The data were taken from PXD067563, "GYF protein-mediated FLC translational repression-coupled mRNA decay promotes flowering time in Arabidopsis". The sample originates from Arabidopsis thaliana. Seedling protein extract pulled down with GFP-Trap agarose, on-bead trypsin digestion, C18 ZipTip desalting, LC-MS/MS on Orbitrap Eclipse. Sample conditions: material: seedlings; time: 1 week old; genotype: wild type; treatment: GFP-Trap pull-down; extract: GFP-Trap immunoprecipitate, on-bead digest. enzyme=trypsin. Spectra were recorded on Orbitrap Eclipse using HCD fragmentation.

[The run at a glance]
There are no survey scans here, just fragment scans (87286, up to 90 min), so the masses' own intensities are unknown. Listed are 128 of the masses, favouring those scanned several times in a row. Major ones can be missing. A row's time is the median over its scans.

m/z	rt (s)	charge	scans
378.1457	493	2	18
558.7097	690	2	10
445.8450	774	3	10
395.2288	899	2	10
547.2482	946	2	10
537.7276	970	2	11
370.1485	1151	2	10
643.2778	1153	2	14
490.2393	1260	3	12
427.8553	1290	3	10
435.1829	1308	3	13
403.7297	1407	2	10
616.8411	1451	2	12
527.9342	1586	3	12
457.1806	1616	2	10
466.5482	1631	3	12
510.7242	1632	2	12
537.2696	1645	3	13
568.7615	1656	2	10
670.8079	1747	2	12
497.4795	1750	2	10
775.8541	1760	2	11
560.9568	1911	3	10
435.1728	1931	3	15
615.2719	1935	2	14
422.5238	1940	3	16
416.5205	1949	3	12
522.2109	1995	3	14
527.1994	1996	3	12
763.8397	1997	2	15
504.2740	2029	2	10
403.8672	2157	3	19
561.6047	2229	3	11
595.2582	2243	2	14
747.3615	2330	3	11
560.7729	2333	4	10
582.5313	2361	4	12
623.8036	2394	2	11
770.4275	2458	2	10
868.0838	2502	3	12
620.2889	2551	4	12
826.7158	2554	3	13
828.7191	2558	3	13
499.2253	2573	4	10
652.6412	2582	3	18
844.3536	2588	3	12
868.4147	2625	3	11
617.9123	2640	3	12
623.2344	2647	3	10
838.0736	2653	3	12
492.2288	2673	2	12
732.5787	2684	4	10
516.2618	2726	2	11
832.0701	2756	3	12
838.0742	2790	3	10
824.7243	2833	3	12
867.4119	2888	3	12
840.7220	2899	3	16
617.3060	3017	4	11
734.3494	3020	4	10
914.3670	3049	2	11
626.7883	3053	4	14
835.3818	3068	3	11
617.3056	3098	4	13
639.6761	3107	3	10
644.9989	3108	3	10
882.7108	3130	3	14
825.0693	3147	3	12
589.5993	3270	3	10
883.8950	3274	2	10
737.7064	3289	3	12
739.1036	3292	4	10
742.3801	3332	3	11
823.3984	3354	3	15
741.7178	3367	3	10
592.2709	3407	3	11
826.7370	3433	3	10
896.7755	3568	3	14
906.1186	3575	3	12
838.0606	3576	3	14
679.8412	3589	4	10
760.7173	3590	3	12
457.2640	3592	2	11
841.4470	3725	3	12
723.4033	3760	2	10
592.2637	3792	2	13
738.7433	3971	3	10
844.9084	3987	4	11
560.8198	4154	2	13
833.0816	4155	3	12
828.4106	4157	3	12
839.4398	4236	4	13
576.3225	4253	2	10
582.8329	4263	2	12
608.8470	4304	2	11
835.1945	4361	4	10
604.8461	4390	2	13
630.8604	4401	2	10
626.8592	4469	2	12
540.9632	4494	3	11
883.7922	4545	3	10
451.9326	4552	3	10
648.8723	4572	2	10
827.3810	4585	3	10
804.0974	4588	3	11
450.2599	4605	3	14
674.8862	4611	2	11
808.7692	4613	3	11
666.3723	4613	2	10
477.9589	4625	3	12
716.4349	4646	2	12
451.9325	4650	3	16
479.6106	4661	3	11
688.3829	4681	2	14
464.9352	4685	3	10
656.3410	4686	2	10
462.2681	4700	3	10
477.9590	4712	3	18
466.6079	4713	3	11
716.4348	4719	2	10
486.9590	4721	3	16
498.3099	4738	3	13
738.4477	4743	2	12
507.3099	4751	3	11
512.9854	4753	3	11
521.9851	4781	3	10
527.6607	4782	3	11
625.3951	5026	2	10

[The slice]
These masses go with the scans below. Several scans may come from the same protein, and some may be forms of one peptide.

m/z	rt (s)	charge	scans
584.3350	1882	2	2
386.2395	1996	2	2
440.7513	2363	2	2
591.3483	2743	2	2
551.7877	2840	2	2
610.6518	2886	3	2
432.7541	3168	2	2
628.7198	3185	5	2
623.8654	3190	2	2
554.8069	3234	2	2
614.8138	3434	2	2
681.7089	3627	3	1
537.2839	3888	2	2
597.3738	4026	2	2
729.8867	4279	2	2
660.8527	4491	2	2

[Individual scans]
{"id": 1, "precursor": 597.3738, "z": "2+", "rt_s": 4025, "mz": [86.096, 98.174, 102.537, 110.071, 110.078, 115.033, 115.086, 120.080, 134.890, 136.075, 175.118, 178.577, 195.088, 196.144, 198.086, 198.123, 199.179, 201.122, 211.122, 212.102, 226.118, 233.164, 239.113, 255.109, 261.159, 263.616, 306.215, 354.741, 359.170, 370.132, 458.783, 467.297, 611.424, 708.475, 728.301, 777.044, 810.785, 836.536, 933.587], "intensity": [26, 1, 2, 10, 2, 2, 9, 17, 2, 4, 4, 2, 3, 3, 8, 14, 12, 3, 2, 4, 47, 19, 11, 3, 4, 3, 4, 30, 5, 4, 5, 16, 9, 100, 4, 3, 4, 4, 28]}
Peak assignments: imm(L/I) at 86.096, imm(F) at 120.080, y1 at 175.118, PQ-CO internal at 198.123, PQ internal at 226.118, a2 at 233.164, b2 at 261.159, y5(2+) at 306.215, y6(2+) at 354.741, y8-NH3(2+) at 458.783, y8(2+) at 467.297, y5 at 611.424, y6 at 708.475, y7 at 836.536, y8 at 933.587
Possible peptides:
* LFPQPPLLIR 0.99

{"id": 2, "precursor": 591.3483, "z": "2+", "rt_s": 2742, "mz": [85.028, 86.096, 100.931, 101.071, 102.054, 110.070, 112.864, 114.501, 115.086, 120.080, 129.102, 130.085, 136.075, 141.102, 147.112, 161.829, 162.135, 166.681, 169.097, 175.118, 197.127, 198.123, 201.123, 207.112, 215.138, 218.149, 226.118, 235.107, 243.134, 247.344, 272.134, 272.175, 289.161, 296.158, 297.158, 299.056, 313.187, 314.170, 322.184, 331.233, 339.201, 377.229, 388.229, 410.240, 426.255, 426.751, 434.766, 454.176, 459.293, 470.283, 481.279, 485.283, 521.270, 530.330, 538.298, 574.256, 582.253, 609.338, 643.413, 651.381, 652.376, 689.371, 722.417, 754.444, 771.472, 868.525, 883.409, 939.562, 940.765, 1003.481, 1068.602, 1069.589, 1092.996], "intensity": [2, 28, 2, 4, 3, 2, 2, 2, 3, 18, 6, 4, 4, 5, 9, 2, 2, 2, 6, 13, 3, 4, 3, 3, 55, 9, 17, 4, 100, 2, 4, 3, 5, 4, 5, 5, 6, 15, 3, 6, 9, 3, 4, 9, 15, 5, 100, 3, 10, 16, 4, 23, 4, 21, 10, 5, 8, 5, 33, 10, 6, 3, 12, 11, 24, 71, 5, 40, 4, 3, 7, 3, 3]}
Peak assignments: imm(L/I) at 86.096, imm(Q) at 101.071, imm(E) at 102.054, y1-H2O at 129.102, y1-NH3 at 130.085, AP-CO internal at 141.102, y1 at 147.112, AP internal at 169.097, PQ-CO internal at 198.123, y2-NH3 at 201.123, a2 at 215.138, y2 at 218.149, PQ internal at 226.118, b2 at 243.134, b3-H2O at 296.158, APQ internal at 297.158, QLA internal at 313.187, b3 at 314.170, y3 at 331.233, PQL internal at 339.201, APQL internal at 410.240, y8-NH3(2+) at 426.255, y8(2+) at 434.766, y4 at 459.293, y9(2+) at 470.283, b5-H2O at 521.270, y5 at 530.330, PQLAQ internal at 538.298, y6 at 643.413, PQLAQI internal at 651.381, y7-NH3 at 754.444, y7 at 771.472, y8 at 868.525, y9 at 939.562, y10 at 1068.602
Possible peptides:
* LEAPQLAQIAK 0.99

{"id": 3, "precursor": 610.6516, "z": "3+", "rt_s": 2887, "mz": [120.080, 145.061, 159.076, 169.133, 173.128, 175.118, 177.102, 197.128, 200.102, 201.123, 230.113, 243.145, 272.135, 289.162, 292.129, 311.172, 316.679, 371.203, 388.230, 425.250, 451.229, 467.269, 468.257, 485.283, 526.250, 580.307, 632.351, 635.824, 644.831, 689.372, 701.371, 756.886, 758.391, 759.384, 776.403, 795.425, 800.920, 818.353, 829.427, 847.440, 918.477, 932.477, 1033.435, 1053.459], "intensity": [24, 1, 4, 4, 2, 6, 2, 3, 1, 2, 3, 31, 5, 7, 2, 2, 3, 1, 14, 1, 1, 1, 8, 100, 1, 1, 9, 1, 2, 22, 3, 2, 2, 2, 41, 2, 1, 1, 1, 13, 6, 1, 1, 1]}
Peak assignments: b2 at 159.076, b3 at 230.113, y4 at 526.250, y11(2+) at 580.307, y12-H2O(2+) at 635.824, y12(2+) at 644.831, y13(2+) at 701.371, y14-NH3(2+) at 756.886, y7 at 795.425, y15(2+) at 800.920, y8 at 932.477
Possible peptides:
* TGAAQIEGGIHGLVSYEK 0.90

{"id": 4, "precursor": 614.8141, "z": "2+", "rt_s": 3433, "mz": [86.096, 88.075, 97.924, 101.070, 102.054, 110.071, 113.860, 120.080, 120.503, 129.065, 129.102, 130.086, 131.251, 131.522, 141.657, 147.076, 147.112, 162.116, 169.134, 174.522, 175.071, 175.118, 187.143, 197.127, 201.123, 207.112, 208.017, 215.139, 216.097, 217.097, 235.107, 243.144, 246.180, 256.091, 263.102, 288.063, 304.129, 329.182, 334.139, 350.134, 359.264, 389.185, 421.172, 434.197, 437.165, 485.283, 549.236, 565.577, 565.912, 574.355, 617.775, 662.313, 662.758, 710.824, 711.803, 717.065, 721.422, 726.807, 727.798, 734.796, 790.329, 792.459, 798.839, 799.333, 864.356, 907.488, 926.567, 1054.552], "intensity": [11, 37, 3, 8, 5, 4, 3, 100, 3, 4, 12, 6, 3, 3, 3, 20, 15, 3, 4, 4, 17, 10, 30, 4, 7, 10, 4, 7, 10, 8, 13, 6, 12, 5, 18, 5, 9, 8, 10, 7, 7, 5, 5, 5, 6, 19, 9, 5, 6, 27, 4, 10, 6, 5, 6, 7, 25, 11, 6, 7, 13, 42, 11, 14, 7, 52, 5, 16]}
Peak assignments: imm(L/I) at 86.096, imm(Q) at 101.070, imm(F) at 120.080, y1-H2O at 129.102, y1-NH3 at 130.086, a2 at 147.076, y1 at 147.112, b2 at 175.071, SF-CO internal at 207.112, SQ internal at 216.097, SF-H2O internal at 217.097, SF internal at 235.107, y2 at 246.180, FD internal at 263.102, b3-H2O at 304.129, SQI internal at 329.182, FDA internal at 334.139, SFD internal at 350.134, y3 at 359.264, SFDA internal at 421.172, b4 at 437.165, y5 at 574.355, y6 at 721.422, y7 at 792.459, y8 at 907.488, y9 at 1054.552
Possible peptides:
* SSFDAFSQIVK 0.99

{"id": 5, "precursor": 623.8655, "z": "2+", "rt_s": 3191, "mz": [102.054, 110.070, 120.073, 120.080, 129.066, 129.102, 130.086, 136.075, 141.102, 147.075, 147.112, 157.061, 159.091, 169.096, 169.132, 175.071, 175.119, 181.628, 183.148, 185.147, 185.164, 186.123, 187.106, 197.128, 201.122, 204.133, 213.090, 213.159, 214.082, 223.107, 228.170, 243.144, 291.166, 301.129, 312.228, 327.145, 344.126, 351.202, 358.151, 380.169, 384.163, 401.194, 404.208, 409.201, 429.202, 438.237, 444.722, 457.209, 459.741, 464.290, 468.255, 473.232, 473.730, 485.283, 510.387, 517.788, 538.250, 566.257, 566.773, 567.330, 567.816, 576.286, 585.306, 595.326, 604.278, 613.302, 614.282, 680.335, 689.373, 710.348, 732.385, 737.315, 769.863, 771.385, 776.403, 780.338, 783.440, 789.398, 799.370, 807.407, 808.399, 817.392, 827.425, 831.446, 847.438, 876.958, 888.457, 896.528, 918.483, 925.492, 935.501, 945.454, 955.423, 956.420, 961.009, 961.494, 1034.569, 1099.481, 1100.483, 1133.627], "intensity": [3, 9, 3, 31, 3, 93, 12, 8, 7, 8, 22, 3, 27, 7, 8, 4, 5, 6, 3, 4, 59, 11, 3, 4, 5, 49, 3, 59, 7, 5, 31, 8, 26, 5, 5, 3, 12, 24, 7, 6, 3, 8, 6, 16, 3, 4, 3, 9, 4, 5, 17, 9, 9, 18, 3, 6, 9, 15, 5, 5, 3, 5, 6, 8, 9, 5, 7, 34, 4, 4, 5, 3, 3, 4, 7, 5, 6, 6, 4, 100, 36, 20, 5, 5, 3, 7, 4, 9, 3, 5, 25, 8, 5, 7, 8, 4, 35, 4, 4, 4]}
Peak assignments: imm(F) at 120.080, y1-H2O at 129.102, y1-NH3 at 130.086, y1 at 147.112, a2 at 185.164, y2-H2O at 186.123, y2-NH3 at 187.106, y2 at 204.133, b2 at 213.159, VK internal at 228.170, b3 at 312.228, PDM internal at 344.126, y3 at 351.202, y7(2+) at 404.208, PDML internal at 457.209, y8-NH3(2+) at 459.741, y4 at 464.290, y8(2+) at 468.255, y9(2+) at 517.788, y10(2+) at 567.330, y5 at 595.326, PDMLF internal at 604.278, y6 at 710.348, b7 at 783.440, y7-H2O at 789.398, y7 at 807.407, b8 at 896.528, y8-NH3 at 918.483, y8 at 935.501, y9 at 1034.569, y10 at 1133.627
Possible peptides:
* LVVKPDMLFGK 0.99

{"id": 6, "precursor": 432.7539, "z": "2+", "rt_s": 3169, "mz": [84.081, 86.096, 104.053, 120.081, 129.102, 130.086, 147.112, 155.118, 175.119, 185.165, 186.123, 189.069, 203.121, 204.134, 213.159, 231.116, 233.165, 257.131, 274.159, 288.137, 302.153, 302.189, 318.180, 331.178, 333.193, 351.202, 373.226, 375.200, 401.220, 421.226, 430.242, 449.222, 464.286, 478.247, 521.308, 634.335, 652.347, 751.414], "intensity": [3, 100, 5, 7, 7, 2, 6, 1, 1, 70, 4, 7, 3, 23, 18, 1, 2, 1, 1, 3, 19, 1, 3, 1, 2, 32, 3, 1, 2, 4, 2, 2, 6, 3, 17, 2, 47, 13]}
Peak assignments: imm(K-NH3) at 84.081, imm(L/I) at 86.096, imm(M) at 104.053, imm(F) at 120.081, y1-H2O at 129.102, y1-NH3 at 130.086, y1 at 147.112, a2 at 185.165, y2-H2O at 186.123, MG internal at 189.069, VM-CO internal at 203.121, y2 at 204.134, b2 at 213.159, VM internal at 231.116, VMG internal at 288.137, MGL internal at 302.153, GLF internal at 318.180, y3-H2O at 333.193, y3 at 351.202, a4 at 373.226, GLFG internal at 375.200, b4 at 401.220, MGLF internal at 449.222, y4 at 464.286, y5 at 521.308, y6 at 652.347, y7 at 751.414
Possible peptides:
* IVMGLFGK 0.99

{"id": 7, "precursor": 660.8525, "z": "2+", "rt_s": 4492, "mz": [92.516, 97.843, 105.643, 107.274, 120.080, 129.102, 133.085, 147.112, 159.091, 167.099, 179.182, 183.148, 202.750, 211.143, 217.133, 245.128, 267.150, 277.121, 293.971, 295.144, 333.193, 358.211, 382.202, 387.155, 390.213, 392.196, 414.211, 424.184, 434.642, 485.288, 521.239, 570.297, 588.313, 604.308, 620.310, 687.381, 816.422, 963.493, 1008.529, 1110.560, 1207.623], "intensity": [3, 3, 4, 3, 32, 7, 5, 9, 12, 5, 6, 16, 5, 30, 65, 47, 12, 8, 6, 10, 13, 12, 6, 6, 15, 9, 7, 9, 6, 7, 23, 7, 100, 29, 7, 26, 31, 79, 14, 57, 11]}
Peak assignments: imm(F) at 120.080, y1-H2O at 129.102, y1 at 147.112, imm(W) at 159.091, a2 at 183.148, b2 at 211.143, PF-CO internal at 217.133, PF internal at 245.128, FF-CO internal at 267.150, FF internal at 295.144, y2 at 333.193, b3 at 358.211, y3 at 390.213, PFF internal at 392.196, FFE internal at 424.184, PFFE internal at 521.239, y5-H2O at 570.297, y5 at 588.313, y10(2+) at 604.308, PFFEV internal at 620.310, y6 at 687.381, y7 at 816.422, y8 at 963.493, y9 at 1110.560, y10 at 1207.623
Possible peptides:
* LPFFEVPTGWK 0.99

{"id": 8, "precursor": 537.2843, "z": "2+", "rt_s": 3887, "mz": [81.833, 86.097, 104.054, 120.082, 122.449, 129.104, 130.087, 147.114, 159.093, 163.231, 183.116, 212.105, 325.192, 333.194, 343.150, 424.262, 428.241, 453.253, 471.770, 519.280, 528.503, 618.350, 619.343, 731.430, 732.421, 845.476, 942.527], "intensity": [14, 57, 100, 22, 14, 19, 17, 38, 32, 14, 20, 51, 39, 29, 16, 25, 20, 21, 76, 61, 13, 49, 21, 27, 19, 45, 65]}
Peak assignments: imm(L/I) at 86.097, imm(M) at 104.054, y1-H2O at 129.104, y1-NH3 at 130.087, y1 at 147.114, imm(W) at 159.093, PN internal at 212.105, PNI internal at 325.192, y2 at 333.194, b3 at 343.150, PNIV internal at 424.262, y7(2+) at 471.770, y3 at 519.280, y4 at 618.350, y5 at 731.430, y6 at 845.476, y7 at 942.527
Possible peptides:
* MPNIVWWK 0.99

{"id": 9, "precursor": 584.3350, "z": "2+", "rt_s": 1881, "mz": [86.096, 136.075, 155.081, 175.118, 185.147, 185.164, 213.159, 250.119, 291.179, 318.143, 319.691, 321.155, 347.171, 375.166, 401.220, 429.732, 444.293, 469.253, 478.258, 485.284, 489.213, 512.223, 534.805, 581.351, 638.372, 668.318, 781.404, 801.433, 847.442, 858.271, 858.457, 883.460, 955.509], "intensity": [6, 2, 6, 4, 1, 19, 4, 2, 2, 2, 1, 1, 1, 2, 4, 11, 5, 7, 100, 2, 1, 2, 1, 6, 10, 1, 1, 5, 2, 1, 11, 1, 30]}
Peak assignments: imm(L/I) at 86.096, imm(Y) at 136.075, PG internal at 155.081, y1 at 175.118, a2 at 185.164, b2 at 213.159, y5(2+) at 291.179, PGY internal at 318.143, y6(2+) at 319.691, PGYG internal at 375.166, y7(2+) at 401.220, y8(2+) at 429.732, y4 at 444.293, y9(2+) at 478.258, PGYGH internal at 512.223, y10(2+) at 534.805, y5 at 581.351, y6 at 638.372, b8 at 781.404, y7 at 801.433, y8 at 858.457, y9 at 955.509
Possible peptides:
* VIPGYGHGVLR 0.99

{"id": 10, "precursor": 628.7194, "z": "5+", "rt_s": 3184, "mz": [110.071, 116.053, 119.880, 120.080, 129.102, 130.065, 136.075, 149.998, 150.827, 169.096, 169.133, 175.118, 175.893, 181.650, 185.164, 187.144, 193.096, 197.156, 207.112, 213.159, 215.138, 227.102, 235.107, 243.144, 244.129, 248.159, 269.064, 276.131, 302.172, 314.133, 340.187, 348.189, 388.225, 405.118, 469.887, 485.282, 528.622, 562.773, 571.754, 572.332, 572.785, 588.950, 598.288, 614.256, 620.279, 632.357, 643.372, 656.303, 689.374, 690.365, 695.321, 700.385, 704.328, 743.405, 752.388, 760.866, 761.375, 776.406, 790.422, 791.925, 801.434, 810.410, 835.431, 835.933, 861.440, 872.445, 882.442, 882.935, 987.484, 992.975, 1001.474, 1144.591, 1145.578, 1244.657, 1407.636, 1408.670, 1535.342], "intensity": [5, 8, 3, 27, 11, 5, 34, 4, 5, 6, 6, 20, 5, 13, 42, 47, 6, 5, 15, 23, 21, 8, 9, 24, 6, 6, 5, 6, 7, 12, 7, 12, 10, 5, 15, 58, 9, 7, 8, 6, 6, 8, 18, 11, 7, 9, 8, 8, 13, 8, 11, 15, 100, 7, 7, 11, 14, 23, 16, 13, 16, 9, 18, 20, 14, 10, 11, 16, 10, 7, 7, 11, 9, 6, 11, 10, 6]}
Peak assignments: imm(H) at 110.071, imm(F) at 120.080, y1-H2O at 129.102, imm(Y) at 136.075, a2 at 185.164, b2 at 213.159, GSV internal at 244.129, y2 at 248.159, LSF internal at 348.189, y13(3+) at 469.887, y10(2+) at 562.773, y11(2+) at 598.288, y13-H2O(2+) at 695.321, y13(2+) at 704.328, b15-NH3(2+) at 752.388, y14(2+) at 760.866, y14(2+) iso1 at 761.375, b16-H2O(2+) at 801.434, b16(2+) at 810.410, y8 at 872.445, y17(2+) at 882.442, y9 at 987.484, y13 at 1407.636
Possible peptides:
* VLSFIAKPDNAGYGSVIPDAHDAESHSLTK 0.90
Probable second peptide in the scan: TLSPEIVNTQTGAFLHR [z=3] - y1 at 175.118, b2 at 215.138, b3 at 302.172, y4 at 572.332, y6 at 700.385, y10 at 1144.591

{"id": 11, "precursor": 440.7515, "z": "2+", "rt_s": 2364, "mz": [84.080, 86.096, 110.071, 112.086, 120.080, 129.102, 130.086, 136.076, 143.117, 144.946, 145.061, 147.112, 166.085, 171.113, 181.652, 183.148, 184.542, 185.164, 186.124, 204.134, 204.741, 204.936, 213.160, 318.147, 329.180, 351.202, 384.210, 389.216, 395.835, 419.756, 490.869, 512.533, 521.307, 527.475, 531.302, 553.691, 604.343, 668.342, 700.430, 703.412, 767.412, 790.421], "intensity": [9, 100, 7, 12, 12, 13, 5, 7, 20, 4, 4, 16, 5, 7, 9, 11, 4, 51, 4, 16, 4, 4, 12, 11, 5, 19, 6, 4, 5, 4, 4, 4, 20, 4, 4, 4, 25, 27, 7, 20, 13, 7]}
Relative to scan 6, the neutral mass is about 16.00 Da heavier. Recurring here: that scan's b2, y1, y2, y3 and y5. Shifted by that mass: scan 6's y6 to 668.342, y7 to 767.412.
Peak assignments: imm(K-NH3) at 84.080, imm(L/I) at 86.096, imm(F) at 120.080, y1-H2O at 129.102, y1-NH3 at 130.086, GL-CO internal at 143.117, y1 at 147.112, GL internal at 171.113, a2 at 185.164, y2-H2O at 186.124, y2 at 204.134, b2 at 213.160, M[+15.9949]GL internal at 318.147, y3 at 351.202, y7(2+) at 384.210, y5 at 521.307, y6-CH4SO at 604.343, y6 at 668.342, y7-CH4SO at 703.412, y7 at 767.412
Possible peptides:
* IVM[+15.9949]GLFGK 0.99

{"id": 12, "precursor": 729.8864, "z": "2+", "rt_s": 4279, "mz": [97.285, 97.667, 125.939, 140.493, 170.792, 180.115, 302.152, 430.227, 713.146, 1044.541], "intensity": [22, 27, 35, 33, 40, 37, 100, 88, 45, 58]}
Peak assignments: b3 at 302.152, y4 at 430.227, y9 at 1044.541
Possible peptides:
* LMGLPEFQLPEGK 0.90

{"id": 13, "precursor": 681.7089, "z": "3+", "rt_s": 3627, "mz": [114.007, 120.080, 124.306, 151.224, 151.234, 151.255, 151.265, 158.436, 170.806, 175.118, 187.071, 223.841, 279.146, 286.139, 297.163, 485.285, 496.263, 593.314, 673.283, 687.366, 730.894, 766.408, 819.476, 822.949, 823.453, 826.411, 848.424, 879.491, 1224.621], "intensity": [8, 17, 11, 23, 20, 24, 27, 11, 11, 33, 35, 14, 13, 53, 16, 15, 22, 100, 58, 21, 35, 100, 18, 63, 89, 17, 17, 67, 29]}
Peak assignments: y1 at 175.118, b2 at 187.071, b3 at 286.139, y5(2+) at 297.163, y4 at 496.263, y5 at 593.314, y11(2+) at 687.366, y12(2+) at 730.894, y13(2+) at 766.408, y7 at 819.476, b15(2+) at 822.949, b15(2+) iso1 at 823.453, y15(2+) at 879.491, b11 at 1224.621
Possible peptides:
* GEVLLASRPWDILPPSHR 0.99

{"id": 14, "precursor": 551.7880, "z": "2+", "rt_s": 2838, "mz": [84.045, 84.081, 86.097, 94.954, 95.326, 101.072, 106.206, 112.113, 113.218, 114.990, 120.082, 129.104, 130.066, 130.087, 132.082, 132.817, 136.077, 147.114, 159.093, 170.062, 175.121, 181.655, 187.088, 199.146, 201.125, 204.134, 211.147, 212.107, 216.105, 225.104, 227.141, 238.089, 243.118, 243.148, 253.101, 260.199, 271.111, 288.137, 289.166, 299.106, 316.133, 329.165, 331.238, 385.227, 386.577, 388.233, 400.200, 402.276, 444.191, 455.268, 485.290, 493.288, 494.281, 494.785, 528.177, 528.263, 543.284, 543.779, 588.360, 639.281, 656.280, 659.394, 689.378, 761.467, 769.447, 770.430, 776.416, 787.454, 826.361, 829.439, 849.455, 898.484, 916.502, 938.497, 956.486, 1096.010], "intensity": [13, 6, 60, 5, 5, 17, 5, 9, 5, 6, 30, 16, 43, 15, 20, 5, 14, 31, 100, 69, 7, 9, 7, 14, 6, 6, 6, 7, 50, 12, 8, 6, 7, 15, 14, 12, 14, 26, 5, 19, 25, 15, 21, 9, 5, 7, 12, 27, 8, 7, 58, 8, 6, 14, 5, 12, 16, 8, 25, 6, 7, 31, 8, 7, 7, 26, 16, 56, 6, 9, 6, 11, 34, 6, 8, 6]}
Peak assignments: imm(E-H2O) at 84.045, imm(K-NH3) at 84.081, imm(L/I) at 86.097, imm(Q) at 101.072, y1-H2O at 129.104, y1-NH3 at 130.087, y1 at 147.114, imm(W) at 159.093, y2 at 260.199, a2 at 288.137, b2 at 316.133, AWA internal at 329.165, y3 at 331.238, AWAA internal at 400.200, y4 at 402.276, b3 at 444.191, parent-NH3(2+) at 543.284, y5 at 588.360, y6 at 659.394, y7-NH3 at 770.430, y7 at 787.454, b7-NH3 at 826.361, y8-H2O at 898.484, y8 at 916.502
Possible peptides:
* WEQAWAAIK 0.99

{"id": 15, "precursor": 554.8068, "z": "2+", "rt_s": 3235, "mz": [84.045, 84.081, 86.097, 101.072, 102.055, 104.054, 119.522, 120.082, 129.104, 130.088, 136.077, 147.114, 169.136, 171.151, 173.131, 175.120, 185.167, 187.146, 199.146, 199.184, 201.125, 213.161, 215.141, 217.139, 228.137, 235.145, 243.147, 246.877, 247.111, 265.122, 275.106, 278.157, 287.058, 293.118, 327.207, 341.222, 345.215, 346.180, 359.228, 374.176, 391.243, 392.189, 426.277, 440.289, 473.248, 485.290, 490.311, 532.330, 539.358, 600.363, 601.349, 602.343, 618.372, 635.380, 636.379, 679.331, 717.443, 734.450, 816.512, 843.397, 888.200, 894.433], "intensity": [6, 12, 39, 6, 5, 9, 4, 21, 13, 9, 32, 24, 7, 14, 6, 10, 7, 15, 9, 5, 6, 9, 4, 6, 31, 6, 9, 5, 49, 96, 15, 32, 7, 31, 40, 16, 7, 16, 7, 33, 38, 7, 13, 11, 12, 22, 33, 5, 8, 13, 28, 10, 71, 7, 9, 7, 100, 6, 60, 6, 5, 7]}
Peak assignments: imm(E-H2O) at 84.045, imm(K-NH3) at 84.081, imm(L/I) at 86.097, imm(Q) at 101.072, a1 at 102.055, imm(M) at 104.054, y1-H2O at 129.104, y1-NH3 at 130.088, imm(Y) at 136.077, y1 at 147.114, VV-CO internal at 171.151, VL-CO internal at 185.167, VV internal at 199.146, VL internal at 213.161, VQ internal at 228.137, a2 at 265.122, b2-H2O at 275.106, y2 at 278.157, b2 at 293.118, VVQ internal at 327.207, QVL internal at 341.222, y6(2+) at 359.228, b3-H2O at 374.176, y3 at 391.243, b3 at 392.189, VVQV internal at 426.277, b4-H2O at 473.248, y4 at 490.311, y5-NH3 at 601.349, y5 at 618.372, y6 at 717.443, y7 at 816.512
Possible peptides:
* EYVVQVLMK 0.99

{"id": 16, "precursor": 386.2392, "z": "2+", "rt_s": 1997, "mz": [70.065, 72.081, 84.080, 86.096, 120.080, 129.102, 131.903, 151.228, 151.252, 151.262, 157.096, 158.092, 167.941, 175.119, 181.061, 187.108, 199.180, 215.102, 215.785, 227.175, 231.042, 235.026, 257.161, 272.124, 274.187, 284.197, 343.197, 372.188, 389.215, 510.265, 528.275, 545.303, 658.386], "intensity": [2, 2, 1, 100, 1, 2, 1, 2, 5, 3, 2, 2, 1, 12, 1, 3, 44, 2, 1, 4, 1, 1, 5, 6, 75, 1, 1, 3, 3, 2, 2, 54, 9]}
Peak assignments: imm(V) at 72.081, imm(L/I) at 86.096, GV-CO internal at 129.102, GV internal at 157.096, y1-NH3 at 158.092, y1 at 175.119, VD-CO internal at 187.108, a2 at 199.180, VD internal at 215.102, b2 at 227.175, y2-NH3 at 257.161, GVD internal at 272.124, y2 at 274.187, b3 at 284.197, y3-NH3 at 372.188, y3 at 389.215, y5-NH3 at 528.275, y5 at 545.303, y6 at 658.386
Possible peptides:
* LIGVDVR 0.99

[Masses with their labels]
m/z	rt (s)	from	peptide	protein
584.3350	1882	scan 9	VIPGYGHGVLR	CSY4
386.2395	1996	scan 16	LIGVDVR	ENO1
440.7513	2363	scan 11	IVM[+15.9949]GLFGK	CYP20-1
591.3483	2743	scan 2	LEAPQLAQIAK	ATPD
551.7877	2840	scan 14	WEQAWAAIK	GWD1
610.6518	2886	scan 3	TGAAQIEGGIHGLVSYEK	At1g16350
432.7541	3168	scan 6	IVMGLFGK	CYP20-1
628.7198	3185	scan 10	VLSFIAKPDNAGYGSVIPDAHDAESHSLTK	At4g13780
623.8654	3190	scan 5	LVVKPDMLFGK	ACLA-3 (or a close relative)
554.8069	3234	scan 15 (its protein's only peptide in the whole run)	EYVVQVLMK	CPLS1 (rests on one peptide)
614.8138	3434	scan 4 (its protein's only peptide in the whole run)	SSFDAFSQIVK	AAC2 (rests on one peptide)
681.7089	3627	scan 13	GEVLLASRPWDILPPSHR	At4g13780
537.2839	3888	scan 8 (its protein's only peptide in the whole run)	MPNIVWWK	hypothetical protein (A0A178UJ81) (rests on one peptide)
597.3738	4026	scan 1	LFPQPPLLIR	CYP97B3
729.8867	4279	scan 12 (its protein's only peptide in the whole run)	LMGLPEFQLPEGK	hypothetical protein (A0A7G2DPA7) (rests on one peptide)
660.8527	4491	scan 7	LPFFEVPTGWK	PGMP

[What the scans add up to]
- Scans 10 and 13: 2 peptides of Methionine--tRNA ligase, cytoplasmic (At4g13780, Q9SVN5). These scans cover residues 412-441 and 543-560 of its 797 residues.